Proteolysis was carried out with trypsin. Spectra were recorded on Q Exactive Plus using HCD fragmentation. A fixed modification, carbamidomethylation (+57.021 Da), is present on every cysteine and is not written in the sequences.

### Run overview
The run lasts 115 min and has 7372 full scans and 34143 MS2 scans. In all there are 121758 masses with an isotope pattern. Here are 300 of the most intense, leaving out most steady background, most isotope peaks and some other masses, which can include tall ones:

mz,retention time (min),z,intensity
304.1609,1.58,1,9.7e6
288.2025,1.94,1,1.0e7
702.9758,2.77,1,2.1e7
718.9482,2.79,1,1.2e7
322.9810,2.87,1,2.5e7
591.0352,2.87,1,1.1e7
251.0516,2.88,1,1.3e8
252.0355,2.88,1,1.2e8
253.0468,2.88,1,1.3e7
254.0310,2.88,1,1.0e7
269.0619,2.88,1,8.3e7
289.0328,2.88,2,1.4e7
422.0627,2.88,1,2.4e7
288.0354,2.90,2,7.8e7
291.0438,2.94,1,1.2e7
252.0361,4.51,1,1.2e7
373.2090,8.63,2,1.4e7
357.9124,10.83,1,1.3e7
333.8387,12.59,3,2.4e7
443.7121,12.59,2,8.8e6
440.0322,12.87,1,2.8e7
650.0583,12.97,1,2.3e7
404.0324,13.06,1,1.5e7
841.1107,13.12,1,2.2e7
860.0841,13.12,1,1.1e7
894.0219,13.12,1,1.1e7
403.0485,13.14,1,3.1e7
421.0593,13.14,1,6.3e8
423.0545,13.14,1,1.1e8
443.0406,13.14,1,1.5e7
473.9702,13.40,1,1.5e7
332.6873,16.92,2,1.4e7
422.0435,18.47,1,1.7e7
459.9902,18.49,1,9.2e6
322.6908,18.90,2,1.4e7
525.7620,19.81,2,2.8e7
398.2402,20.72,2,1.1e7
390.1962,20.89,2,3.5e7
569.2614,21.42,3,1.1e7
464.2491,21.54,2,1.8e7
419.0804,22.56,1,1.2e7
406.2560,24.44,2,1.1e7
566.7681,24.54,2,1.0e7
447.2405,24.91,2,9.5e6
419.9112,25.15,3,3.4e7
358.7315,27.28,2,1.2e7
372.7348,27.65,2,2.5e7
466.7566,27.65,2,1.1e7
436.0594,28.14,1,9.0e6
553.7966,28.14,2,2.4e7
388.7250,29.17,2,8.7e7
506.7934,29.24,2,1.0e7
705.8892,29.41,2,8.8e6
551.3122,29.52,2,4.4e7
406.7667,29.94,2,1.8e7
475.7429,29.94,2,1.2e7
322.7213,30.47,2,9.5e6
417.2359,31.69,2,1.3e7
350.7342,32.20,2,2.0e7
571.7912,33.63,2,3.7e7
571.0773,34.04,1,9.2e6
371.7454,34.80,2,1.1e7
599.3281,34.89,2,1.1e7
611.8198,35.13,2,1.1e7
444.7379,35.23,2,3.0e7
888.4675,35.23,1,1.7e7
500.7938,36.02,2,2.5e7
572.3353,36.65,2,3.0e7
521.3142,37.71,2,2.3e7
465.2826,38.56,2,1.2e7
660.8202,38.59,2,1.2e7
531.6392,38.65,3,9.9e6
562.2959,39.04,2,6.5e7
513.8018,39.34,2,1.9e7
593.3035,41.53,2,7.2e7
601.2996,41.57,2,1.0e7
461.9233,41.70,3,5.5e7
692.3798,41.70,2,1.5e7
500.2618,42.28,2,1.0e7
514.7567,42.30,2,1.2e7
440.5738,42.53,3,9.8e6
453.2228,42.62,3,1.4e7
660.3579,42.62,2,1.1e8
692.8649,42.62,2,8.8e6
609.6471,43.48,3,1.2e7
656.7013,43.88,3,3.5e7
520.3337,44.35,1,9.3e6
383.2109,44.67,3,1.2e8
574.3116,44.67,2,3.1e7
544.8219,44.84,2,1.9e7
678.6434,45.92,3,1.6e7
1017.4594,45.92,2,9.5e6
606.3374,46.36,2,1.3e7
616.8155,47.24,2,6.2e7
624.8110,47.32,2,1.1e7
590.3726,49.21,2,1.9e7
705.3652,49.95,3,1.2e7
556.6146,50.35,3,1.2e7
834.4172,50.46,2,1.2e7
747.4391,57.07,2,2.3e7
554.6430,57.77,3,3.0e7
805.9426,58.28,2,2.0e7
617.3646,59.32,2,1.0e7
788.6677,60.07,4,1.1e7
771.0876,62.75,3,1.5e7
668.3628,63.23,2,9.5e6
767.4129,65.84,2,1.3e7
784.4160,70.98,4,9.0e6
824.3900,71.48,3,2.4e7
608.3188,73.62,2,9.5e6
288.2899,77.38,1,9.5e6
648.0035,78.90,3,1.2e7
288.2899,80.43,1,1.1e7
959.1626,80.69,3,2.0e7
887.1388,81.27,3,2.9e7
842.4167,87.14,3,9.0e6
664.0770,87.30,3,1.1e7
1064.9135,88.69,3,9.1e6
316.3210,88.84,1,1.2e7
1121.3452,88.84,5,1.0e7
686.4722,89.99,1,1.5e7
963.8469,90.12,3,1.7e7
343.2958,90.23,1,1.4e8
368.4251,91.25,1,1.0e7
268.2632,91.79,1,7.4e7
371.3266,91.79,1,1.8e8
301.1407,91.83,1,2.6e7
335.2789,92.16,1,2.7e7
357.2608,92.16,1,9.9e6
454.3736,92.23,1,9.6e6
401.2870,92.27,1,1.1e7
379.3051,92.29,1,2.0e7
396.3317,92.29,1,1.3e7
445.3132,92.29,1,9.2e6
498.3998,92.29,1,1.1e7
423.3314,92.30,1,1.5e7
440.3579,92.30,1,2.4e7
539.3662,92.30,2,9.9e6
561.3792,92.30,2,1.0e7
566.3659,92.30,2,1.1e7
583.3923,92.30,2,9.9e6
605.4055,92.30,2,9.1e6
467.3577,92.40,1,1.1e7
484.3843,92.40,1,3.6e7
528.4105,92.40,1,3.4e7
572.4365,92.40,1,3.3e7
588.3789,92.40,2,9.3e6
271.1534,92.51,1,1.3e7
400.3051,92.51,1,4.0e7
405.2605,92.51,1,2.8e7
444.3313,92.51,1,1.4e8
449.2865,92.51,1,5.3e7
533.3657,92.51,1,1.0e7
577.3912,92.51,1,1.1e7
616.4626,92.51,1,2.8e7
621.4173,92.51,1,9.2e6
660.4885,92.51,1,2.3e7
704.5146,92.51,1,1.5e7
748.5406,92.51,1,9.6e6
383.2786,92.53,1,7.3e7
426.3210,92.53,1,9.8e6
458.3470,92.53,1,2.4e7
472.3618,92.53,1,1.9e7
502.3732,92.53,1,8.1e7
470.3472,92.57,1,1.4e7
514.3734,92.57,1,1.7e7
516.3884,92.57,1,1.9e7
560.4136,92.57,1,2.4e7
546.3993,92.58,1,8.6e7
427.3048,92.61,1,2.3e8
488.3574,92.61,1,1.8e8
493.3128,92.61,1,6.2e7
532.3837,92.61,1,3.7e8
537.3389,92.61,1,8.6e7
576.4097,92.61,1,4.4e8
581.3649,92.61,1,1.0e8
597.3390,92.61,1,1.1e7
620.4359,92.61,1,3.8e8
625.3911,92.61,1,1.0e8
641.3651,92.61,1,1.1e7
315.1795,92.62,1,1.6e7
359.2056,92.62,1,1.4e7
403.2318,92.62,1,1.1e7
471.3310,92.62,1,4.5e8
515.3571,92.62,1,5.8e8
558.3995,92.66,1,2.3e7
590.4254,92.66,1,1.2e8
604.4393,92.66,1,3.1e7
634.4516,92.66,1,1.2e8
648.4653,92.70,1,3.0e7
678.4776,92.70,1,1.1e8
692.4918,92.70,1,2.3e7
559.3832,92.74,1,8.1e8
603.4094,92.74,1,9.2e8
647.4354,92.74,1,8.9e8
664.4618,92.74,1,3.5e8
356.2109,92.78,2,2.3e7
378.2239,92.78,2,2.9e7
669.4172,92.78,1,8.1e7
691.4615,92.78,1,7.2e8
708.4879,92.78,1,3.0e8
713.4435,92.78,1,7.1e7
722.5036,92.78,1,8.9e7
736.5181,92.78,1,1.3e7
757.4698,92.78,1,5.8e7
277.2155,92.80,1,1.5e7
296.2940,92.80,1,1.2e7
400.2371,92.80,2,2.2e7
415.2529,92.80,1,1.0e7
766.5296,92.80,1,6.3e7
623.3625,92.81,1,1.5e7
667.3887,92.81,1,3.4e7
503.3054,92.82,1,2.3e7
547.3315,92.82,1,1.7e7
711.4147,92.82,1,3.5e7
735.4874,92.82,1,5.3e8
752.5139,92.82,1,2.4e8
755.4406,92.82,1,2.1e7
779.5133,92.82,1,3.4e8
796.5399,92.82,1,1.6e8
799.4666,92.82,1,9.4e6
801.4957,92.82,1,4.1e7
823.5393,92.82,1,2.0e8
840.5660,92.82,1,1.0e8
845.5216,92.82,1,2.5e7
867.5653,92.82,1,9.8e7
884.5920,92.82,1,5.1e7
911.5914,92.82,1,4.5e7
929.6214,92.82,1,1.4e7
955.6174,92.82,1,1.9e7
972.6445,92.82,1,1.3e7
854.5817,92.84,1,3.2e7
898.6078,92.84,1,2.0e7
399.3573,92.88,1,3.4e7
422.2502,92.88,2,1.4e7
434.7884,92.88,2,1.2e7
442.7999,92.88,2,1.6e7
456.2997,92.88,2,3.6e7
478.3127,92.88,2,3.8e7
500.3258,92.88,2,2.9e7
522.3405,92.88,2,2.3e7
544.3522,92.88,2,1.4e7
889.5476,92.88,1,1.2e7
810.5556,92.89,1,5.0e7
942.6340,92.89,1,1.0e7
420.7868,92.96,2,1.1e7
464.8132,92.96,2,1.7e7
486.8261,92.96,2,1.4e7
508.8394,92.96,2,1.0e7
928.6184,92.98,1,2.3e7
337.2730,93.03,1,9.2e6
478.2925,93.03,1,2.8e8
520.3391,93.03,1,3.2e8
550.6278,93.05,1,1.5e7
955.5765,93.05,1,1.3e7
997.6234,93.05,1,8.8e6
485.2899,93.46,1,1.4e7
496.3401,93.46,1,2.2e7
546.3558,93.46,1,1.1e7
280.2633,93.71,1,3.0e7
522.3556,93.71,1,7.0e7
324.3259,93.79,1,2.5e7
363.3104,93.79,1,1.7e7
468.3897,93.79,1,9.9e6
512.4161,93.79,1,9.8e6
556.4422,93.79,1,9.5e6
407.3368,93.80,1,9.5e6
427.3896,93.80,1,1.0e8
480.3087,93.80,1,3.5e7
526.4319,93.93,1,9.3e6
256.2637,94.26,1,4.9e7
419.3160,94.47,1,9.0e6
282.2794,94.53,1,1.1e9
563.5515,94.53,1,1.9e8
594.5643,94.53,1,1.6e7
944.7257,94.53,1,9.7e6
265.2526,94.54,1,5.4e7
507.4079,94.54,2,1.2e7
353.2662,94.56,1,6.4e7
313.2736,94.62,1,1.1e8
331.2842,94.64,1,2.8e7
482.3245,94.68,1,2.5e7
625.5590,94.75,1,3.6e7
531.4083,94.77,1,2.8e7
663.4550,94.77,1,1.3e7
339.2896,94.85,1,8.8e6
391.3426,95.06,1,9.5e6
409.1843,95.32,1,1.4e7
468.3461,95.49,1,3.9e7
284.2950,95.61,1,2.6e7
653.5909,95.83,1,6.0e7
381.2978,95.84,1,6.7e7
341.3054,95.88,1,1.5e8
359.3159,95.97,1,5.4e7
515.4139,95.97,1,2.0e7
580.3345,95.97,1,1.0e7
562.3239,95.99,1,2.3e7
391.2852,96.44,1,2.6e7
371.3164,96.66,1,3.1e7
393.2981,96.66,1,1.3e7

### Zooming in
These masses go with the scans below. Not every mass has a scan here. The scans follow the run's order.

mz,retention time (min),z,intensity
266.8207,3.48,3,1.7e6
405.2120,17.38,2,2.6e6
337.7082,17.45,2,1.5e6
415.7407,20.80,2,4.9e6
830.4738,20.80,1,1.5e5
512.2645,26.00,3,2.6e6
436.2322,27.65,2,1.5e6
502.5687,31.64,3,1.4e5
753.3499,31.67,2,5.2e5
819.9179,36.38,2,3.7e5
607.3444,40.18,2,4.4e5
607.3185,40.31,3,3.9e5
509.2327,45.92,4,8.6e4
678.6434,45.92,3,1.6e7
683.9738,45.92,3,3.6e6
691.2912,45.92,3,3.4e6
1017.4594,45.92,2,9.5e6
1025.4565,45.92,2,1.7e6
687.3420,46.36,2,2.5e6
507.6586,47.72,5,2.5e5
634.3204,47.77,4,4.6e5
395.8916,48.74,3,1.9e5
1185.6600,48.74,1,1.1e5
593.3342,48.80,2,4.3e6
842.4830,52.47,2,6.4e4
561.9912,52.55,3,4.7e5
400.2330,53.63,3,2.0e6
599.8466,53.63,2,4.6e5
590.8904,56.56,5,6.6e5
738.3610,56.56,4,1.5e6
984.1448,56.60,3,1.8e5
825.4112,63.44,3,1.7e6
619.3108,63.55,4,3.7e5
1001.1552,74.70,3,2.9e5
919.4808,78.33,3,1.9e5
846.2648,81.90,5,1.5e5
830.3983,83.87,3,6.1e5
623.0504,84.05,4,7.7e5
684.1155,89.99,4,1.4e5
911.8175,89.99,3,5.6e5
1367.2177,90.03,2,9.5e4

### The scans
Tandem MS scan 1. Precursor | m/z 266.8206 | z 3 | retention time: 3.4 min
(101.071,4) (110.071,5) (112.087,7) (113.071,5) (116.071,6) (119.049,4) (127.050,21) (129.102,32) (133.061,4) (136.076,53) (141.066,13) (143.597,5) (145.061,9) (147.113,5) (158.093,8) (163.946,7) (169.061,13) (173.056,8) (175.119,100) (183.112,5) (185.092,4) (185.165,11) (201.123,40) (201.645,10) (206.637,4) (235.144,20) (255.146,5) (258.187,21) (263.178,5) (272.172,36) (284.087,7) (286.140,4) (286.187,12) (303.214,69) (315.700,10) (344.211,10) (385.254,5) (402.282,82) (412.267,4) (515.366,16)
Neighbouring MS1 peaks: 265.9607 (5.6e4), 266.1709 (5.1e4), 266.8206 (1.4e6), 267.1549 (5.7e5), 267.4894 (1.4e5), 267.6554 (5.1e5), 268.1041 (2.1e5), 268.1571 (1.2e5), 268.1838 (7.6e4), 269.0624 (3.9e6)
What each peak is:
y1	175.119
y2	303.214
y3	402.282
y3 2+	201.645
y4	515.366
y4 2+	258.187
y5 2+	315.700
y6 2+	344.211
b2	169.061
b3	284.087
y1-NH3	158.093
y2-NH3	286.187
y2-NH3 2+	143.597
y3-NH3	385.254
a2	141.066
internal GD-CO	145.061
internal GD	173.056
internal GDI	286.140
Imm-Q	101.071
Imm-R-NH3	112.087
Match: (-17.03)-QGDIVKR, 0.99

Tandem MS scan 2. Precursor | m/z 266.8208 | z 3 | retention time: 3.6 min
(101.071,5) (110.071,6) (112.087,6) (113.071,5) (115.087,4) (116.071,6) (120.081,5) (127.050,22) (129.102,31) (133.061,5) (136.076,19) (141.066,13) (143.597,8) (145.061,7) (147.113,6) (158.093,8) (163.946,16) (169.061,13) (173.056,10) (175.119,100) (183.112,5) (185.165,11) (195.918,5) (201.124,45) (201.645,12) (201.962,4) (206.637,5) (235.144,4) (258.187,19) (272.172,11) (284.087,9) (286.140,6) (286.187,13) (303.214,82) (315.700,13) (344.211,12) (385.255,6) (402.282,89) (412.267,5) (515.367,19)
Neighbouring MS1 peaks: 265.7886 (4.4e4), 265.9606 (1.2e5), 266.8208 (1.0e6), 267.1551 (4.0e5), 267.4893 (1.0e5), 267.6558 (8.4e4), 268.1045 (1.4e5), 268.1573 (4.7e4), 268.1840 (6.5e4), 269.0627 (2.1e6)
Same precursor as scan 1 and at about the same time. Shared peaks include that scan's y1, y2, y3, y3 2+, y4, y4 2+, y5 2+ and y6 2+.
What each peak is:
y1	175.119
y2	303.214
y3	402.282
y3 2+	201.645
y4	515.367
y4 2+	258.187
y5 2+	315.700
y6 2+	344.211
b2	169.061
b3	284.087
y1-NH3	158.093
y2-NH3	286.187
y2-NH3 2+	143.597
y3-NH3	385.255
a2	141.066
internal GD-CO	145.061
internal GD	173.056
internal GDI	286.140
Imm-Q	101.071
Imm-R-NH3	112.087
Match: (-17.03)-QGDIVKR, 0.99

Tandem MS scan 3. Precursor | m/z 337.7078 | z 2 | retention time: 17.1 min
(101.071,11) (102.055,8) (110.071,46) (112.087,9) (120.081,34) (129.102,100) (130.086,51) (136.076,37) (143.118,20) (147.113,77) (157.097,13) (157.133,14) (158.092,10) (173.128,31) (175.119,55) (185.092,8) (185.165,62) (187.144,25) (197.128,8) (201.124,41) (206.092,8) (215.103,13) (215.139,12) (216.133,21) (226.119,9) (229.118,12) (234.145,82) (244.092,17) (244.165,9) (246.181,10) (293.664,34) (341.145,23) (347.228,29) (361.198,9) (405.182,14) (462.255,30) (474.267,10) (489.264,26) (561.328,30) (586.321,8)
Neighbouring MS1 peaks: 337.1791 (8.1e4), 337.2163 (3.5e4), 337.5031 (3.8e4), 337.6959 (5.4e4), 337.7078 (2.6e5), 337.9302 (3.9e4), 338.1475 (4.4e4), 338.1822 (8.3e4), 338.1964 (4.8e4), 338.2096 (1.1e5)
What each peak is: no ion series assigned
Match: no confident match

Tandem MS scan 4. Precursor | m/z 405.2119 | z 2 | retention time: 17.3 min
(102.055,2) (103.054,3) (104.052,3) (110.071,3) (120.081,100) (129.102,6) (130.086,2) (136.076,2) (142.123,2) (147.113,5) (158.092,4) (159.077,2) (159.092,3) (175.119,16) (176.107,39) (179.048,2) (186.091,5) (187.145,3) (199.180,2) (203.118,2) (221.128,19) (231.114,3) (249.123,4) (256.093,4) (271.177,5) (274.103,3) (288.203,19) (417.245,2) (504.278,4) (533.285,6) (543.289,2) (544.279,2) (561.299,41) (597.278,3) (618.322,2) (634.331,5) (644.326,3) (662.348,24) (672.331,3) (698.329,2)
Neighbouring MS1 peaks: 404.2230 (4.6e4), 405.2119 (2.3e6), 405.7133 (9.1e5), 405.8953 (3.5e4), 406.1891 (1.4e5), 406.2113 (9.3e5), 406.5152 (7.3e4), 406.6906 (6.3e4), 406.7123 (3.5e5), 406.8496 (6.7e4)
What each peak is:
y1	175.119
y3	417.245
y4	504.278
y5	561.299
y6	662.348
b2	249.123
y1-NH3	158.092
y5-H2O	543.289
b2-H2O	231.114
a2	221.128
internal TG	159.077
Imm-F	120.081
Match: FTGSE(+14.02)VR, 0.40

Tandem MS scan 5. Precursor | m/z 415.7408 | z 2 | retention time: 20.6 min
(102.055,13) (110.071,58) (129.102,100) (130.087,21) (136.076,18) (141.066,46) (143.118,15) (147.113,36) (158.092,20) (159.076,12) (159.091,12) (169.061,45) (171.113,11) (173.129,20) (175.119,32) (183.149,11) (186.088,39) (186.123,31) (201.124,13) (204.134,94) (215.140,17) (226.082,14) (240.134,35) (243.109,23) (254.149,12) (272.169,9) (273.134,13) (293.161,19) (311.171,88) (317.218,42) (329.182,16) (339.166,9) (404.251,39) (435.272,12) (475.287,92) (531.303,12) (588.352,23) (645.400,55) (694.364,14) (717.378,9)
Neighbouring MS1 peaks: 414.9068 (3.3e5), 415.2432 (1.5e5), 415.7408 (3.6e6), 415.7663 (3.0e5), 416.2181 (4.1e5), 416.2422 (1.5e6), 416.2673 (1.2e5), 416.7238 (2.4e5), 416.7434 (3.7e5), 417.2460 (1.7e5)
What each peak is:
y1	147.113
y2	204.134
y3	317.218
y4	404.251
y5	475.287
y7	645.400
b2	186.088
b3	243.109
y1-H2O	129.102
y1-NH3	130.087
y2-H2O	186.123
b2-NH3	169.061
b3-NH3	226.082
b4-NH3	339.166
a2	158.092
internal AS-H2O	141.066
internal GL-CO	143.118
internal AS	159.076
internal GL	171.113
internal SI-CO	173.129
internal SI	201.124
internal GLAS	329.182
Match: ANGLASIGK, 0.99

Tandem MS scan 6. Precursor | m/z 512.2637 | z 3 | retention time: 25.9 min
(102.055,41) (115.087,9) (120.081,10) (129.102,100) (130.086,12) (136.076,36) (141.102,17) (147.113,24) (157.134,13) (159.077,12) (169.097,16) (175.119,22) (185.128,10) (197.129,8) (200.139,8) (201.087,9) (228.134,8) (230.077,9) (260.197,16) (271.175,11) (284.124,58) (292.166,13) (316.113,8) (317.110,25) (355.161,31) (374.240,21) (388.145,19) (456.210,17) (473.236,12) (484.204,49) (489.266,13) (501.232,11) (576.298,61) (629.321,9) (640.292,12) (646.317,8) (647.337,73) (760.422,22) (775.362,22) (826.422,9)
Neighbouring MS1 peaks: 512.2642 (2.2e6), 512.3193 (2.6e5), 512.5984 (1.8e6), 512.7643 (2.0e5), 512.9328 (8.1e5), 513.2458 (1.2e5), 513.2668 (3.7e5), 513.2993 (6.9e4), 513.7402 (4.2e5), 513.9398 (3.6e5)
What each peak is:
y1	147.113
y2	260.197
y5	647.337
y6	760.422
b6	646.317
b7	775.362
y1-H2O	129.102
y1-NH3	130.086
y5-H2O	629.321
a2	159.077
Imm-E	102.055
Match: GESKIMELEEELK, 0.80

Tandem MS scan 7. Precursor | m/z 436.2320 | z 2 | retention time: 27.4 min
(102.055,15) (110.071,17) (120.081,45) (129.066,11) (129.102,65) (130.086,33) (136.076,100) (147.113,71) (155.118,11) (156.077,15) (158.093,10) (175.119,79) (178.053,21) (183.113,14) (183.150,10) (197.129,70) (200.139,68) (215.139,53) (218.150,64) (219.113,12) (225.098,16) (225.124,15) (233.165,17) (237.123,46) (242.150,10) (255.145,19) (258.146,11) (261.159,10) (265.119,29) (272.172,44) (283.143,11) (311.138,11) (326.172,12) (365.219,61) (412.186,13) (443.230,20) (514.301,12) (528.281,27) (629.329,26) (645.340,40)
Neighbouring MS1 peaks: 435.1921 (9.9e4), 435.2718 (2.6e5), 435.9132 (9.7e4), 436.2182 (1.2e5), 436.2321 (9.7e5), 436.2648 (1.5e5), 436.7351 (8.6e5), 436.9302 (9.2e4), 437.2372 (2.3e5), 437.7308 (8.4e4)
What each peak is: no ion series assigned
Match: no peptide assigned

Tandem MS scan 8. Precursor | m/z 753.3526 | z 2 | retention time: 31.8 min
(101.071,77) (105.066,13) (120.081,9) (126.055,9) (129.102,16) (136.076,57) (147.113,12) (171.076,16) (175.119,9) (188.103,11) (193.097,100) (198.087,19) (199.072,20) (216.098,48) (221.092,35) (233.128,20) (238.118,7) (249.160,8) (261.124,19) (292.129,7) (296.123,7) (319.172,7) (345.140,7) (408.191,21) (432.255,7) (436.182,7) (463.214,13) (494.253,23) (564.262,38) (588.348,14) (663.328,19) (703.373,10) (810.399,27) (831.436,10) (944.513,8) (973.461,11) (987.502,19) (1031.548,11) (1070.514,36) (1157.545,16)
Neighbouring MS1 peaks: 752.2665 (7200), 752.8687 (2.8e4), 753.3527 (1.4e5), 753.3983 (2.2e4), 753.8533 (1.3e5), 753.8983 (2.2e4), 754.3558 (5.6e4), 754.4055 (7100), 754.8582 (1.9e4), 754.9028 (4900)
What each peak is:
y1	147.113
y4	463.214
y5	564.262
y6	663.328
y7	810.399
y8	973.461
y9	1070.514
b2	221.092
b4	436.182
y1-H2O	129.102
a2	193.097
internal QS-CO	188.103
internal QS-H2O	198.087
internal QS	216.098
internal PY-CO	233.128
internal PY	261.124
internal YQ	292.129
internal PYF	408.191
Imm-Q	101.071
Imm-F	120.081
Imm-Y	136.076
Match: GYQSPYFVTNSDK, 0.99

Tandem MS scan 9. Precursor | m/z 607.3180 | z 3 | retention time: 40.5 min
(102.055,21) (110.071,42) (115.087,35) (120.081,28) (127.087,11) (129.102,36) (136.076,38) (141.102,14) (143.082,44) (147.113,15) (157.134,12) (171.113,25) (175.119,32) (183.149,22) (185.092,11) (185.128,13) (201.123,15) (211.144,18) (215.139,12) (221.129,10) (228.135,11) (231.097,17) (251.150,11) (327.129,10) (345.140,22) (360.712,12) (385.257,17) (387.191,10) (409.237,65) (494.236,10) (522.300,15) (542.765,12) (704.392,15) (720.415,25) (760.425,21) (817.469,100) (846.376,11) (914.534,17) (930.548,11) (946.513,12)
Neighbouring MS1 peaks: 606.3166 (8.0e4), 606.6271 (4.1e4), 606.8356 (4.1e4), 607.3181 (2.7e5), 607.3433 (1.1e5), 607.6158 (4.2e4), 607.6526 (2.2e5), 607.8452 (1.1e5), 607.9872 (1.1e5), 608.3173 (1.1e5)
What each peak is: no ion series assigned
Match: no confident match

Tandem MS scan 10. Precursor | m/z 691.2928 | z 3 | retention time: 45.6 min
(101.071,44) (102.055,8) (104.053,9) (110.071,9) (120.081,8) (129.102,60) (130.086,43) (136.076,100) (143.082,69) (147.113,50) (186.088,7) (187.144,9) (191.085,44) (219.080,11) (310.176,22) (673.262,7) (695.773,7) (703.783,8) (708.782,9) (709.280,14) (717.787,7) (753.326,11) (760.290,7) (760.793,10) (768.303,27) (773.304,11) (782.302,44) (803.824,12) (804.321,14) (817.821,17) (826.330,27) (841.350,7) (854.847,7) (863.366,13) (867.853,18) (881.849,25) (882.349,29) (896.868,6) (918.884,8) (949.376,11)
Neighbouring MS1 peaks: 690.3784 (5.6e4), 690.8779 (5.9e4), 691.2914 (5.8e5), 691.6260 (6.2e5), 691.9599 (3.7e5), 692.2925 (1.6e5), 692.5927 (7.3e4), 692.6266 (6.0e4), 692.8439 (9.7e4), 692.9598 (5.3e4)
What each peak is:
y1	147.113
y2	310.176
y12 2+	753.326
y14 2+	863.366
b2	219.080
y1-H2O	129.102
y1-NH3	130.086
y14-NH3 2+	854.847
y15-NH3 2+	918.884
a2	191.085
internal QG	186.088
Imm-Q	101.071
Imm-M	104.053
Imm-F	120.081
Imm-Y	136.076
Match: SMQGYPFNPCLTEAQYK and a calcium ion in place of two protons (+37.947 Da), position not fixed by the fragments, 0.40

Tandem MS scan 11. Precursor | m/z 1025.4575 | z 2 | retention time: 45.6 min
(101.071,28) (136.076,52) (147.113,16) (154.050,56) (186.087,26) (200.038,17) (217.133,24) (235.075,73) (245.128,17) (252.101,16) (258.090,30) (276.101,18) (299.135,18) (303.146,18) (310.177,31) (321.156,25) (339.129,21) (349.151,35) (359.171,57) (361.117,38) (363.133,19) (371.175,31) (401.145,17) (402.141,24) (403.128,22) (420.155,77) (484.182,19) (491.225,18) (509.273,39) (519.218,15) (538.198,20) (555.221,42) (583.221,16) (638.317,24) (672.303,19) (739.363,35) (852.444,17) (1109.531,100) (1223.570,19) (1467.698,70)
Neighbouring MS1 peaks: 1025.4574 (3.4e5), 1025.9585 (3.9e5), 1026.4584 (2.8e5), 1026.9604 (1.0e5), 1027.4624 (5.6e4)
What each peak is:
y1	147.113
y2	310.177
y4	509.273
y5	638.317
y6	739.363
y7	852.444
y9	1109.531
y10	1223.570
y12	1467.698
b2	235.075
b3	363.133
b4	420.155
b5	583.221
b3-CH4SO	299.135
b4-H2O	402.141
b4-NH3	403.128
b5-CH4SO	519.218
a5	555.221
internal QG	186.087
internal PF-CO	217.133
internal PF	245.128
internal PC	258.090
internal M(+15.99)Q	276.101
internal QGY	349.151
internal PFN	359.171
internal PCL	371.175
internal PCLTEA	672.303
Imm-Q	101.071
Imm-Y	136.076
Match: SM(+15.99)QGYPFNPCLTEAQYK, 0.99

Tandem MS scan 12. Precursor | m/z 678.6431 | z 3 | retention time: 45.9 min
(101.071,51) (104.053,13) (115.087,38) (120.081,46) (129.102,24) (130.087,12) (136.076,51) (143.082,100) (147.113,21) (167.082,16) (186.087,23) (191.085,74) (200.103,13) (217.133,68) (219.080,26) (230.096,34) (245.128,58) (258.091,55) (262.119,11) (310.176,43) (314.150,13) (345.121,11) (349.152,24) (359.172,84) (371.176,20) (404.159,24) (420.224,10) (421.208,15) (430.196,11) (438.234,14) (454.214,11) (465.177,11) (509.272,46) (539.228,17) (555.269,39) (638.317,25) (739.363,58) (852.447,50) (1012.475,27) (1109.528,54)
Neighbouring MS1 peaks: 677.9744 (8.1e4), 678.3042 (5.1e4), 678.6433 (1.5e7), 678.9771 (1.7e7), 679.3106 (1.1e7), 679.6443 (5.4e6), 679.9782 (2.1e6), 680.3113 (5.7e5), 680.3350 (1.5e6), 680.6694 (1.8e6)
Relative to scan 11, the neutral mass is about 15.99 Da lighter. The peaks in common include that scan's y1, y2, y4, y5, y6, y7 and y9. Shifted by that mass: that scan's b2 to 219.080, b4 to 404.159.
What each peak is:
y1	147.113
y2	310.176
y3	438.234
y4	509.272
y5	638.317
y6	739.363
y7	852.447
y8	1012.475
y9	1109.528
y9 2+	555.269
b2	219.080
b4	404.159
y1-H2O	129.102
y1-NH3	130.087
y3-H2O	420.224
y3-NH3	421.208
a2	191.085
internal QG	186.087
internal AQ	200.103
internal PF-CO	217.133
internal PC-CO	230.096
internal PF	245.128
internal PC	258.091
internal FN	262.119
internal QGY	349.152
internal PFN	359.172
internal PCL	371.176
internal TEAQ	430.196
Imm-Q	101.071
Imm-M	104.053
Imm-F	120.081
Imm-Y	136.076
Match: SMQGYPFNPCLTEAQYK, 0.99

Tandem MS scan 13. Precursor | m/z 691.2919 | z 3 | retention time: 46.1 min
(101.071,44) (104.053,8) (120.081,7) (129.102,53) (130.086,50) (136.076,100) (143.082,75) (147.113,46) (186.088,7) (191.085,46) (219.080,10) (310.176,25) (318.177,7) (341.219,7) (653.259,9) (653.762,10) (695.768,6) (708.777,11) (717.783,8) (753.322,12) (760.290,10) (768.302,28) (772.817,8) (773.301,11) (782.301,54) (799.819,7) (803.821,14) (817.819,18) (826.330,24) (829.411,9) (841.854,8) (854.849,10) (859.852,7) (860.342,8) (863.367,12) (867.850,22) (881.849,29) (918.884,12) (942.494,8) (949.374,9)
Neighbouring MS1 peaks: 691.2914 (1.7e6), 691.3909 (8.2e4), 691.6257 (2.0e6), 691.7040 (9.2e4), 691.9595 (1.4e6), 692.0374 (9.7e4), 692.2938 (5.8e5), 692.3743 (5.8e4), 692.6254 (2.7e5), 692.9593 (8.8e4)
What each peak is:
y1	147.113
y2	310.176
y12 2+	753.322
y14 2+	863.367
b2	219.080
y1-H2O	129.102
y1-NH3	130.086
y6-NH3	760.290
y14-NH3 2+	854.849
y15-NH3 2+	918.884
a2	191.085
internal QG	186.088
Imm-Q	101.071
Imm-M	104.053
Imm-F	120.081
Imm-Y	136.076
Match: SMQGYPFNPCLTEAQYK and a calcium ion in place of two protons (+37.947 Da), position not fixed by the fragments, 0.40

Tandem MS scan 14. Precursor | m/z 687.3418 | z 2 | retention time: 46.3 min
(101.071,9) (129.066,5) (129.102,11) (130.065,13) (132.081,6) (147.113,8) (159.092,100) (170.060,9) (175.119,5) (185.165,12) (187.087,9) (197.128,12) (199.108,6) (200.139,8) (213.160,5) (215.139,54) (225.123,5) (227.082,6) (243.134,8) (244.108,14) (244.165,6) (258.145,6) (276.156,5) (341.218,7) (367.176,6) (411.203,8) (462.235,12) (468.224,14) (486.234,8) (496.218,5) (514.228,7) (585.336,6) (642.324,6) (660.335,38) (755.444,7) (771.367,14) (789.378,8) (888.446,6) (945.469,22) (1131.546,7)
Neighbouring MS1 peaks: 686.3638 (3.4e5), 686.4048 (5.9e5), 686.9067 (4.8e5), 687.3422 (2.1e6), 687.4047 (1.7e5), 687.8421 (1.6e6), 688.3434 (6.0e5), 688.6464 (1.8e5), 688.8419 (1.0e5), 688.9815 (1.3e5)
What each peak is:
y1	147.113
y2	276.156
y3	462.235
y5	660.335
y6	789.378
y7	888.446
y8	945.469
y9	1131.546
b2	243.134
b4	486.234
y1-H2O	129.102
y2-H2O	258.145
y5-H2O	642.324
y6-H2O	771.367
b2-H2O	225.123
b3-H2O	411.203
b4-H2O	468.224
a2	215.139
internal PT	199.108
internal WG	244.108
internal EPTW	514.228
Imm-W	159.092
Match: EIWGVEPTWEK, 0.99

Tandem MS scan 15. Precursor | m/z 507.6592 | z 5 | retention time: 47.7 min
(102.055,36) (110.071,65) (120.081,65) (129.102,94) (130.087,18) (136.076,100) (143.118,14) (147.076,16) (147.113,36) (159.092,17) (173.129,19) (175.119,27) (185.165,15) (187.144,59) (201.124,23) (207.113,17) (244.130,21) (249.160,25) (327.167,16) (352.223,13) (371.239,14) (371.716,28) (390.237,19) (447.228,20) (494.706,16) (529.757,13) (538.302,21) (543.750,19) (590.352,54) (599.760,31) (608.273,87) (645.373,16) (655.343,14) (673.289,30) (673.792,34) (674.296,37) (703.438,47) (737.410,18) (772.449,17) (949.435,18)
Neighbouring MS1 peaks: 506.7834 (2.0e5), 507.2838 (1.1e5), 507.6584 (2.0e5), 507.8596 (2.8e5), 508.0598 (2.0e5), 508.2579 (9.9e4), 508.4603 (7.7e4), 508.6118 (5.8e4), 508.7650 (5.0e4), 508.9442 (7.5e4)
What each peak is:
y1	147.113
y3	390.237
y5	590.352
y6	703.438
y6 2+	352.223
y10 2+	538.302
b6	673.289
b8	949.435
b9 2+	543.750
b10 2+	608.273
b11 2+	673.792
y1-H2O	129.102
y1-NH3	130.087
y2-H2O	244.130
b10-NH3 2+	599.760
internal IS-CO	173.129
internal IS	201.124
Imm-E	102.055
Imm-H	110.071
Imm-Y	136.076
b11 2+ isotope	674.296
Match: TREGNDLYHEMIESGVISLKDK, 0.90

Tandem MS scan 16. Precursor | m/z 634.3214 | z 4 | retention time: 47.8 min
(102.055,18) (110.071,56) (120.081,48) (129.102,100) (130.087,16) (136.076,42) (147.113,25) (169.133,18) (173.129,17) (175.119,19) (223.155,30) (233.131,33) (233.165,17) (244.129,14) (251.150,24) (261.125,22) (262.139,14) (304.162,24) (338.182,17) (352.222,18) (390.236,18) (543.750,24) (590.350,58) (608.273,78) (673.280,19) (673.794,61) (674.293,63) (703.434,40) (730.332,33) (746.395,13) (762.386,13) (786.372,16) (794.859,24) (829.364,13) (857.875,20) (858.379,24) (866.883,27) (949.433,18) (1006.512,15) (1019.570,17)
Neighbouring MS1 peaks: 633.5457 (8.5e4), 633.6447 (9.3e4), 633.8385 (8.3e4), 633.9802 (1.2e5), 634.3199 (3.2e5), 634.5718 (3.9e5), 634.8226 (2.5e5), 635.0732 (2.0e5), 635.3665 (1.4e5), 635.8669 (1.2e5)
The same neutral mass as scan 15, in a different charge state and at about the same time. Shared peaks include scan 15's b9 2+, b10 2+, b11 2+, y1, y3, y5, y6 and y6 2+.
What each peak is:
y1	147.113
y2	262.139
y3	390.236
y5	590.350
y6	703.434
y6 2+	352.222
b7	786.372
b8	949.433
b9 2+	543.750
b10 2+	608.273
b11 2+	673.794
b12 2+	730.332
b13 2+	794.859
b15 2+	866.883
y1-H2O	129.102
y1-NH3	130.087
y2-H2O	244.129
b14-H2O 2+	829.364
b15-H2O 2+	857.875
b15-NH3 2+	858.379
Imm-E	102.055
Imm-H	110.071
Imm-Y	136.076
b11 2+ isotope	674.293
Match: TREGNDLYHEMIESGVISLKDK, 0.99

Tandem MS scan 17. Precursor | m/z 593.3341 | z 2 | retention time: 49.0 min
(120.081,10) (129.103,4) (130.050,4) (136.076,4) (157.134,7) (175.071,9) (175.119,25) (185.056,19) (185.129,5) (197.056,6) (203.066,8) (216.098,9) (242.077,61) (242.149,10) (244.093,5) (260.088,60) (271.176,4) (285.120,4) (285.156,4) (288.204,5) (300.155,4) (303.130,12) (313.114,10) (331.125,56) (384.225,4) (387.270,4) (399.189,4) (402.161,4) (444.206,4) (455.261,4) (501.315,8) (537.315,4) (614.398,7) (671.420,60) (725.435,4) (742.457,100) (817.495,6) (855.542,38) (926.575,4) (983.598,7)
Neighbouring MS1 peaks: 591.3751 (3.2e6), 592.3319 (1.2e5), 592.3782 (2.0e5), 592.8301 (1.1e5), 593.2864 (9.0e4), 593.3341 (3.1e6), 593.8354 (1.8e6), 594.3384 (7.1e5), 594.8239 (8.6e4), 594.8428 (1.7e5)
What each peak is:
y1	175.119
y2	288.204
y3	387.270
y4	501.315
y5	614.398
y6	671.420
y7	742.457
y8	855.542
b3	244.093
b4	331.125
b5	444.206
y2-NH3	271.176
y7-NH3	725.435
b4-H2O	313.114
a3	216.098
a4	303.130
internal IA-CO	157.134
internal IA	185.129
internal IAG	242.149
internal GLN	285.156
internal GLNV	384.225
Match: DAGSIAGLNVLR, 0.99

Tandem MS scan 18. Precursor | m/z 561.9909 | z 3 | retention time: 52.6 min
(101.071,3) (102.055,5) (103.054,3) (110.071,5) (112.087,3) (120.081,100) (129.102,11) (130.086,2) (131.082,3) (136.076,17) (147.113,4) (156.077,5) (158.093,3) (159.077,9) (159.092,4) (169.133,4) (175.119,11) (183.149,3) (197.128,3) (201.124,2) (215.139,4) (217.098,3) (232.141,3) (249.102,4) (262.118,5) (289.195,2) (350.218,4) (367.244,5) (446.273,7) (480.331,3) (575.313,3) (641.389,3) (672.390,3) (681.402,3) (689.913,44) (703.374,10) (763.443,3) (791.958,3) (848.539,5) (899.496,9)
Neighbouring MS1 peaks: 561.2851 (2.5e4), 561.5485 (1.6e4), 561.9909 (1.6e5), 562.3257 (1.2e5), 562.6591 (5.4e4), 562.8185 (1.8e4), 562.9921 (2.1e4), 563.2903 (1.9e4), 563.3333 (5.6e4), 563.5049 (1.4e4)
What each peak is:
y1	175.119
y2	232.141
y4	446.273
y5	575.313
y7	703.374
y9	899.496
y12 2+	641.389
y13 2+	689.913
y14 2+	763.443
y15 2+	791.958
b2	159.077
b6	672.390
y1-NH3	158.093
y13-NH3 2+	681.402
a2	131.082
internal PV-CO	169.133
internal PV	197.128
internal TL	215.139
internal PIR	367.244
internal PIRI	480.331
Imm-E	102.055
Imm-R-NH3	112.087
Imm-F	120.081
Match: TGFPIRIPVGAETLGR, 0.99

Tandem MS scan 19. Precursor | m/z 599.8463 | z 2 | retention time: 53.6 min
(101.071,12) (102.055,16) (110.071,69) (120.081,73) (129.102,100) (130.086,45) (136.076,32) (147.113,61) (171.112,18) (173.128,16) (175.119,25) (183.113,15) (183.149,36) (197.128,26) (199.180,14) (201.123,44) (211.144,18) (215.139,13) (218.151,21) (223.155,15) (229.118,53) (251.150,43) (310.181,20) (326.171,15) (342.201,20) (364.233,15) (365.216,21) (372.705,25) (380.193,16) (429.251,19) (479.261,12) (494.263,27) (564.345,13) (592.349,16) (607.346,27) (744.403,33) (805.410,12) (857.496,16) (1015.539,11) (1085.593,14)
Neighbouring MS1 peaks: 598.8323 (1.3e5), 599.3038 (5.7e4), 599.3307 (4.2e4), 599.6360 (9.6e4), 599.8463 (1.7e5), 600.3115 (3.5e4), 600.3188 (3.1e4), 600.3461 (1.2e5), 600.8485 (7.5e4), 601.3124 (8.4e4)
What each peak is:
y1	147.113
y2	218.151
y3	365.216
y4	494.263
y5	607.346
y6	744.403
y6 2+	372.705
y7	857.496
y7 2+	429.251
y9	1085.593
b2	229.118
b3	342.201
b5	592.349
y1-H2O	129.102
y1-NH3	130.086
a2	201.123
internal LH-CO	223.155
internal LH	251.150
internal ILH	364.233
internal HLE	380.193
internal DILH	479.261
Imm-E	102.055
Imm-H	110.071
Imm-F	120.081
Match: IDILHLEFAK, 0.99

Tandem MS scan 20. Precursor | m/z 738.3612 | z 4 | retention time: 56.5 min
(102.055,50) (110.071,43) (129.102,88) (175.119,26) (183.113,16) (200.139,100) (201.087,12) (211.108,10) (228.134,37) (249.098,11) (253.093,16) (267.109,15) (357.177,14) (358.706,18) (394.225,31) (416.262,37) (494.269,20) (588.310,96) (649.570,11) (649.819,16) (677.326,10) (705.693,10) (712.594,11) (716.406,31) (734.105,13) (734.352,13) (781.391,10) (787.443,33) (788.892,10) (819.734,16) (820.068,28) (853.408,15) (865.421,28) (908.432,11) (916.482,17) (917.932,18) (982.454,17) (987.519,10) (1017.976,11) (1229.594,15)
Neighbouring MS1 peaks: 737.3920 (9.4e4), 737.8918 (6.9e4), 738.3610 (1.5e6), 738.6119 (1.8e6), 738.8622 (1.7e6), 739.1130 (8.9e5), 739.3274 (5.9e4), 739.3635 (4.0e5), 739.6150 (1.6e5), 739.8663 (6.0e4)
What each peak is:
y1	175.119
y3	416.262
y7	787.443
y7 2+	394.225
y8	916.482
y9	987.519
y9 2+	494.269
y20 3+	781.391
y21 3+	819.734
y22 3+	865.421
y23 3+	908.432
b2	228.134
b3	357.177
b13 2+	788.892
b14 2+	853.408
b15 2+	917.932
b16 2+	982.454
b17 2+	1017.976
b2-NH3	211.108
a2	200.139
precursor-NH3 4+	734.105
internal EA	201.087
internal EH-H2O	249.098
internal HD	253.093
internal EH	267.109
Imm-E	102.055
Imm-H	110.071
precursor-NH3 4+ isotope	734.352
y21 3+ isotope	820.068
Match: NLEHDLDNLREQVEEEAEGKADLQR, 0.99

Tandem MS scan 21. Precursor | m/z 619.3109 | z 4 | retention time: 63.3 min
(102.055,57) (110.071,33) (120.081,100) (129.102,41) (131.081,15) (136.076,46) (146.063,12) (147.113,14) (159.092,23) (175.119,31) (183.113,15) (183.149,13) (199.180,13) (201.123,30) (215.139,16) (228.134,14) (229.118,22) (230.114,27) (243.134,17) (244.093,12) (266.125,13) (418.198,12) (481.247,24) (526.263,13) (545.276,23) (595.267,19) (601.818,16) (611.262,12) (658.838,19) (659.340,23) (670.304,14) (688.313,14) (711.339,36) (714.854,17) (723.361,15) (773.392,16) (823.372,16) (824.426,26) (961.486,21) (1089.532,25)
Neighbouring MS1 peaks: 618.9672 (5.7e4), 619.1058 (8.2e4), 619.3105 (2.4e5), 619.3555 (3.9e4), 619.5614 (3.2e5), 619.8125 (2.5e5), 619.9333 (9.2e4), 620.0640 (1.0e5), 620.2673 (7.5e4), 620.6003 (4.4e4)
What each peak is: no ion series assigned
Match: no reliable match

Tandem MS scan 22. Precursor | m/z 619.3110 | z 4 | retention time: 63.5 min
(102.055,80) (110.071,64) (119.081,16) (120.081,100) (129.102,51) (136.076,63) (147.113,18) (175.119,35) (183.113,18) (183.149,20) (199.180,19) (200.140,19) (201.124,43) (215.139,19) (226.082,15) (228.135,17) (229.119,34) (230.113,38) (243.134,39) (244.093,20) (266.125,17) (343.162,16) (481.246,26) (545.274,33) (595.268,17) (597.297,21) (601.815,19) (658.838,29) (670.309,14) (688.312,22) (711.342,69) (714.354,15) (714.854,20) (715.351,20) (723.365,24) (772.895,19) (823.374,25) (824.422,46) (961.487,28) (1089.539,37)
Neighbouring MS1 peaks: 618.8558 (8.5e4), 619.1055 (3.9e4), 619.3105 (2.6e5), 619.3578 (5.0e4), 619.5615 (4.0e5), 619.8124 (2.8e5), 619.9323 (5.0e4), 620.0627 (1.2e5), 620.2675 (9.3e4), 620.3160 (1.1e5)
What each peak is: no ion series assigned
Match: none found

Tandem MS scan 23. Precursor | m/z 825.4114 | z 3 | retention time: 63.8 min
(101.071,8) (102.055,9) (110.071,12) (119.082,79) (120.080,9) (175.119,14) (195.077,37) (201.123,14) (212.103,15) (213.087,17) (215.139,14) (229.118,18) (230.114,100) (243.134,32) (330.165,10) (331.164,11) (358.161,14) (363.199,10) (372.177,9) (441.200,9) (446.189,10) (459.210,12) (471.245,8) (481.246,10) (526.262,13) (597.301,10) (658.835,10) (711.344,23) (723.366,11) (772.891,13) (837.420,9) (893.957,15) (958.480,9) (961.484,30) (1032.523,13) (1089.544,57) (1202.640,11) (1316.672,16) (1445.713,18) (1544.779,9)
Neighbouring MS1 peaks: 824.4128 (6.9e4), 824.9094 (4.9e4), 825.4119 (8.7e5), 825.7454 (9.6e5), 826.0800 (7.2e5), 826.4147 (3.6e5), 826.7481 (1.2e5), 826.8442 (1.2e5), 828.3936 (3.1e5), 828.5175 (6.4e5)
What each peak is: no ion series assigned
Match: not identified

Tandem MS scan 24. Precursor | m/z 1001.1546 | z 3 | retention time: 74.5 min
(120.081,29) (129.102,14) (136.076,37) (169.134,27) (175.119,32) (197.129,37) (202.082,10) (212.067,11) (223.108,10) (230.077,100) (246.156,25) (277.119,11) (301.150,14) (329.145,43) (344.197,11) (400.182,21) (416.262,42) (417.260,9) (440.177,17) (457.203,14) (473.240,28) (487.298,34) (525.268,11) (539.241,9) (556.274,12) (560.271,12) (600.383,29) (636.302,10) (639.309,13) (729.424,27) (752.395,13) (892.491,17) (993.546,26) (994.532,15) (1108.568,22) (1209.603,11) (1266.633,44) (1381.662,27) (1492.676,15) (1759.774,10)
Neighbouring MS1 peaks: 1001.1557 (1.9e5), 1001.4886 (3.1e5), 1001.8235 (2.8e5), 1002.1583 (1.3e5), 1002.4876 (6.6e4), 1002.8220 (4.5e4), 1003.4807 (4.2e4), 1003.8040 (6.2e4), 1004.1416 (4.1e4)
What each peak is: no ion series assigned
Match: no confident match

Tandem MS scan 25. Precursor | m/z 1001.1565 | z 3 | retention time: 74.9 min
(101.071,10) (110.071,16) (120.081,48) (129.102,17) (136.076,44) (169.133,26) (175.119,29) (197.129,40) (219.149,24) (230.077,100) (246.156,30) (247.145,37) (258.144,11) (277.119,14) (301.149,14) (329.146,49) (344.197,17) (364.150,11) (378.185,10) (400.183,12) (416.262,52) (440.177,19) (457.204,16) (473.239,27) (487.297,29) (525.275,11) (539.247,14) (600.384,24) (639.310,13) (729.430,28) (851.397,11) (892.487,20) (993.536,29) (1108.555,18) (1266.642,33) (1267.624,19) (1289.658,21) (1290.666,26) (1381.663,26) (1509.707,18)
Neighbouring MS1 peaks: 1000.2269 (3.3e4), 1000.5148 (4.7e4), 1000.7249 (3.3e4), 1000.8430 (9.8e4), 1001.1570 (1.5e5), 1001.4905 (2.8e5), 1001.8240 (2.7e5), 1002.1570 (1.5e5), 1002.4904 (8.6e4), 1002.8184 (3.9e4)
What each peak is: no ion series assigned
Match: unknown

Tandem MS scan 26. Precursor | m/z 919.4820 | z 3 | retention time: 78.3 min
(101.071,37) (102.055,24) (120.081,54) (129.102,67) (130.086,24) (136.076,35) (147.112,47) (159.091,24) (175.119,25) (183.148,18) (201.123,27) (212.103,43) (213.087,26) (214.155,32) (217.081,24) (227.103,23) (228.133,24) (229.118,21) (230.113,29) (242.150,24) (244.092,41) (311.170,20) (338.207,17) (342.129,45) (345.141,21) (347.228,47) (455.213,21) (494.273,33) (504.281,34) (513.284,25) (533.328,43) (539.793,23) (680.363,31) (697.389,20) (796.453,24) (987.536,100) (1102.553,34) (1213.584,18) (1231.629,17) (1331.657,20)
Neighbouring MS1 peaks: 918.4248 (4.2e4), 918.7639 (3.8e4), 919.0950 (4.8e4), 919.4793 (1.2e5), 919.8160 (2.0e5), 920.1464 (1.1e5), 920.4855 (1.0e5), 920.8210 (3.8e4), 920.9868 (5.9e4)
What each peak is: no ion series assigned
Match: unidentified

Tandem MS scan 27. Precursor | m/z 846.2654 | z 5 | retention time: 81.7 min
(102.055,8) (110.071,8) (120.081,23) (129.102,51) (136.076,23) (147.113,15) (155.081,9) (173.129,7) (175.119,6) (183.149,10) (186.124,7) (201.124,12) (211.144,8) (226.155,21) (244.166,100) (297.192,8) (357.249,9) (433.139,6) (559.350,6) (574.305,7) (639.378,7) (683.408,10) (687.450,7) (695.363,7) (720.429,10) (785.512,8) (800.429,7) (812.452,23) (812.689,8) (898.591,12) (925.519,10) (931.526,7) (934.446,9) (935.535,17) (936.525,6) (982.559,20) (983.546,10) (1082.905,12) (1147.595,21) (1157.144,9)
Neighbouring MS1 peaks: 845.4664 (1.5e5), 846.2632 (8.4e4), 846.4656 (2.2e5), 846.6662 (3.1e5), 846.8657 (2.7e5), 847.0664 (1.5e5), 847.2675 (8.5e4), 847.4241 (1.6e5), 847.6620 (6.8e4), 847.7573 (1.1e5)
What each peak is:
y1	147.113
y2	244.166
y3	357.249
y6	720.429
b7	683.408
b8	812.452
b10	982.559
y1-H2O	129.102
y2-H2O	226.155
internal GP	155.081
internal LS-CO	173.129
internal PL-CO	183.149
internal GK	186.124
internal LS	201.124
internal PL	211.144
Imm-E	102.055
Imm-F	120.081
Imm-Y	136.076
Match: TGKPLSVELGPGIMGSIFDGIQRPLKDINELTESIYIPK isolated at M+1, 0.60

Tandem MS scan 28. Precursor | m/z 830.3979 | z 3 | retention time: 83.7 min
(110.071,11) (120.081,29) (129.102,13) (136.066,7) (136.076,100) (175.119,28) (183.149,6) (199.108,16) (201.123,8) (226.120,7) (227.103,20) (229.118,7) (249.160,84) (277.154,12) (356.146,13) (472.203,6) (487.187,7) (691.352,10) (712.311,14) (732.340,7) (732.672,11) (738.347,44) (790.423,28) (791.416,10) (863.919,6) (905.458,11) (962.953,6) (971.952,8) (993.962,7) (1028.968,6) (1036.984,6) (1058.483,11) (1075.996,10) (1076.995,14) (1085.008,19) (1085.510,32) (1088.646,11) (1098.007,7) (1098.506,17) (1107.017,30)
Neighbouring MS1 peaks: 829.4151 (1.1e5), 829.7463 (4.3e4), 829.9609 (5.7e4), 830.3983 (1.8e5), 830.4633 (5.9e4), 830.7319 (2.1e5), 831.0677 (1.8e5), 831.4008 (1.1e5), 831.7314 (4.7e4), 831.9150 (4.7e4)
What each peak is:
y1	175.119
y6	691.352
y7	790.423
y8 2+	472.203
y16 2+	863.919
y18 2+	993.962
y19 2+	1058.483
y20 2+	1107.017
y20 3+	738.347
b2	277.154
y20-H2O 2+	1098.007
y20-NH3 2+	1098.506
a2	249.160
internal PE-CO	199.108
internal IS	201.123
internal PE	227.103
internal PEE	356.146
internal PEEM	487.187
Imm-Y	136.076
Match: IYPEEMIQTGISAIDVMNSIAR with a calcium ion in place of two protons (+37.947 Da) (unlocalised), 0.40

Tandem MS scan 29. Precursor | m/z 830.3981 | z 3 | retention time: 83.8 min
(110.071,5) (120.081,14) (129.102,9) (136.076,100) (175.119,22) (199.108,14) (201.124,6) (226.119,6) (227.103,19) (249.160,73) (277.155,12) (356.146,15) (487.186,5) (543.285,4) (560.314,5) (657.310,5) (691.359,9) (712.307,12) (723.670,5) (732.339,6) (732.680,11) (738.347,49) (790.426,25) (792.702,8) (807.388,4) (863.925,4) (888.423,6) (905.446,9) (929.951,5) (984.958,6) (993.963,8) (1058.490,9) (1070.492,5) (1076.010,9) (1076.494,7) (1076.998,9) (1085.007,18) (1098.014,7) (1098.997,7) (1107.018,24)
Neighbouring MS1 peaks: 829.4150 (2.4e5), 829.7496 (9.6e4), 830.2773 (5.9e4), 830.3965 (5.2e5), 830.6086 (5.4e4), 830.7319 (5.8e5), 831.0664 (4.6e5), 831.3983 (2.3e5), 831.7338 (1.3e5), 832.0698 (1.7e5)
What each peak is: no ion series assigned
Match: no peptide assigned

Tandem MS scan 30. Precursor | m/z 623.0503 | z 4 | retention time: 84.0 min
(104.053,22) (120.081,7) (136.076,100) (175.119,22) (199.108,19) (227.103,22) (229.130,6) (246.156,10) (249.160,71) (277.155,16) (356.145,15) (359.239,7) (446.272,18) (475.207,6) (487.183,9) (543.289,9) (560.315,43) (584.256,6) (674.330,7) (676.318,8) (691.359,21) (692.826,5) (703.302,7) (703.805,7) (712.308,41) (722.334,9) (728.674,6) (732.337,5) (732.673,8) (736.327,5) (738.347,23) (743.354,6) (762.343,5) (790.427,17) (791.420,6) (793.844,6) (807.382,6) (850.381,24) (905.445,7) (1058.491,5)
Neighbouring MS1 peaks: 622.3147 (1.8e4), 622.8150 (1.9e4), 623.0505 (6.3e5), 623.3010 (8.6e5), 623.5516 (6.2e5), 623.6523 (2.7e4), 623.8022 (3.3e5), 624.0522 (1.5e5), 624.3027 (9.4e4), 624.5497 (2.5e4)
What each peak is:
y1	175.119
y2	246.156
y3	359.239
y4	446.272
y5	560.315
y6	691.359
y7	790.427
y13 2+	692.826
y14 2+	743.354
y15 2+	807.382
y19 2+	1058.491
b2	277.155
y2-NH3	229.130
y5-NH3	543.289
y6-NH3	674.330
a2	249.160
internal PE-CO	199.108
internal PE	227.103
internal PEE	356.145
internal PEEM	487.183
Imm-M	104.053
Imm-Y	136.076
Match: IYPEEMIQTGISAIDVMNSIAR with a calcium ion in place of two protons (+37.947 Da) (unlocalised), 0.90

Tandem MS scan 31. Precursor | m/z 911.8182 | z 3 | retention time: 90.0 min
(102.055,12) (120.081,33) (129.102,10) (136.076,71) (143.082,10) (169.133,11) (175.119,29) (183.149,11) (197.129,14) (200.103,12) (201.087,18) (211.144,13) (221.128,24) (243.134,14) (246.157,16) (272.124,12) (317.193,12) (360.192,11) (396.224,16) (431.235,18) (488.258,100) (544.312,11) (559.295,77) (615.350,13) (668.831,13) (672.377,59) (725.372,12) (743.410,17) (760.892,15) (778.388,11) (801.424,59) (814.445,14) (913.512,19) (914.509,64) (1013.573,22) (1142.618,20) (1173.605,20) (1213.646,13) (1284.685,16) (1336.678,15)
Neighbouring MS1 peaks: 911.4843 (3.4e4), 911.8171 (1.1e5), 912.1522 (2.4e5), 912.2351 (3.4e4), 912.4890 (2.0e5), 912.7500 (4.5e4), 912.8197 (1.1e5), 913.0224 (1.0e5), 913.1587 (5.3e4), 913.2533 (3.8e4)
What each peak is:
y1	175.119
y2	246.157
y3	317.193
y4	431.235
y5	488.258
y8	801.424
y9	914.509
y10	1013.573
y11	1142.618
y12	1213.646
y13	1284.685
b3	200.103
b5	396.224
b6	559.295
b7	672.377
b8	743.410
b9	814.445
b10	913.512
b12	1173.605
b13	1336.678
internal AA	143.082
internal PV-CO	169.133
internal PV	197.129
internal AE	201.087
internal LE	243.134
internal AAE	272.124
internal PVY	360.192
internal PVYLA	544.312
internal PVYLAA	615.350
Imm-E	102.055
Imm-Y	136.076
Match: AGAPVYLAAVMEYLAAEVLELAGNAAR, 0.99

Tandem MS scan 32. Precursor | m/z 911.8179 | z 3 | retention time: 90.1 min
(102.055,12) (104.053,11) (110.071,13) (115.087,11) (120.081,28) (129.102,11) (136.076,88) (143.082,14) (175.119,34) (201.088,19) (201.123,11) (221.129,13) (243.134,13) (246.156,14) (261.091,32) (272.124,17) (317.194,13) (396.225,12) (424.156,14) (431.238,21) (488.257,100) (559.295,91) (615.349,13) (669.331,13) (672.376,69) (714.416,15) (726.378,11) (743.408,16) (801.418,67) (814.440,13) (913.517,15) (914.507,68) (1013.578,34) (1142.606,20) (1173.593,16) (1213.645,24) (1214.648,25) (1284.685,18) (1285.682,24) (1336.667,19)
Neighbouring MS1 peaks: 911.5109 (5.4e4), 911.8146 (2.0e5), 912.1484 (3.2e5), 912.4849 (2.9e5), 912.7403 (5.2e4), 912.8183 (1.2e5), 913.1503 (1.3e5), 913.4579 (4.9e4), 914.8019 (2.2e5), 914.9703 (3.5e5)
The same precursor as scan 31 and at about the same time. Recurring here: scan 31's y4, y5, y8, y9, y10, y11, y12 and y13.
What each peak is:
y1	175.119
y2	246.156
y3	317.194
y4	431.238
y5	488.257
y8	801.418
y9	914.507
y10	1013.578
y11	1142.606
y12	1213.645
y13	1284.685
b5	396.225
b6	559.295
b7	672.376
b8	743.408
b9	814.440
b10	913.517
b12	1173.593
b13	1336.667
internal AA-CO	115.087
internal AA	143.082
internal AE	201.088
internal LE	243.134
internal ME	261.091
internal AAE	272.124
internal MEY	424.156
internal PVYLAA	615.349
Imm-E	102.055
Imm-M	104.053
Imm-Y	136.076
y12 isotope	1214.648
y13 isotope	1285.682
Match: AGAPVYLAAVMEYLAAEVLELAGNAAR, 0.99

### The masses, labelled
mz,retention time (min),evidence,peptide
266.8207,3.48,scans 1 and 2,(-17.03)-QGDIVKR
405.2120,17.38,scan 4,FTGSE(+14.02)VR (only a guess)
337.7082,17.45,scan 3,not assigned
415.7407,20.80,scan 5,ANGLASIGK
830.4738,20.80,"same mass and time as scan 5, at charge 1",ANGLASIGK
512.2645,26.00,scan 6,GESKIMELEEELK (uncertain)
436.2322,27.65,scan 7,not assigned
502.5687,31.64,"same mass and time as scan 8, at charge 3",GYQSPYFVTNSDK
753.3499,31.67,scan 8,GYQSPYFVTNSDK
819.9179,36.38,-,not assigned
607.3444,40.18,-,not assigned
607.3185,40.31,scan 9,not assigned
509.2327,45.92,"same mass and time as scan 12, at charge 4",SMQGYPFNPCLTEAQYK
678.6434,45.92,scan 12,SMQGYPFNPCLTEAQYK
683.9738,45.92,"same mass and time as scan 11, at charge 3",SM(+15.99)QGYPFNPCLTEAQYK
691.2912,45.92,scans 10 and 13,"SMQGYPFNPCLTEAQYK, carrying a calcium ion in place of two protons (+37.947 Da) at an undetermined site (only a guess)"
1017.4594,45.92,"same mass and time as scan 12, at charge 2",SMQGYPFNPCLTEAQYK
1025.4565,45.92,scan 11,SM(+15.99)QGYPFNPCLTEAQYK
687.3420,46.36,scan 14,EIWGVEPTWEK
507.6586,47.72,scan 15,TREGNDLYHEMIESGVISLKDK
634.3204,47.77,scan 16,TREGNDLYHEMIESGVISLKDK
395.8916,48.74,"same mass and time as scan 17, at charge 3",DAGSIAGLNVLR
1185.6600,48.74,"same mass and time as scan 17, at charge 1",DAGSIAGLNVLR
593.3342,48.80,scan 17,DAGSIAGLNVLR
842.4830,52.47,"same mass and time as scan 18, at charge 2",TGFPIRIPVGAETLGR
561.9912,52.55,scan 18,TGFPIRIPVGAETLGR
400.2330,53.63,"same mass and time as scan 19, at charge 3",IDILHLEFAK
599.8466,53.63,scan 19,IDILHLEFAK
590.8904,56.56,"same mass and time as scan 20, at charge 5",NLEHDLDNLREQVEEEAEGKADLQR
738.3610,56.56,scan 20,NLEHDLDNLREQVEEEAEGKADLQR
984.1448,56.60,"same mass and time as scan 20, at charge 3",NLEHDLDNLREQVEEEAEGKADLQR
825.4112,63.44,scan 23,not assigned
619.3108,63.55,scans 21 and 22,not assigned
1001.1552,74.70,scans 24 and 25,not assigned
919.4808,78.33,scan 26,not assigned
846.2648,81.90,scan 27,TGKPLSVELGPGIMGSIFDGIQRPLKDINELTESIYIPK isolated at M+1 (uncertain)
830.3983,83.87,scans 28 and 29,"IYPEEMIQTGISAIDVMNSIAR and a calcium ion in place of two protons (+37.947 Da), position not fixed by the fragments (only a guess)"
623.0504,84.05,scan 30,"IYPEEMIQTGISAIDVMNSIAR, carrying a calcium ion in place of two protons (+37.947 Da) at an undetermined site"
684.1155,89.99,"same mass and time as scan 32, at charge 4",AGAPVYLAAVMEYLAAEVLELAGNAAR
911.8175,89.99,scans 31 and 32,AGAPVYLAAVMEYLAAEVLELAGNAAR
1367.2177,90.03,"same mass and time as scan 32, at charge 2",AGAPVYLAAVMEYLAAEVLELAGNAAR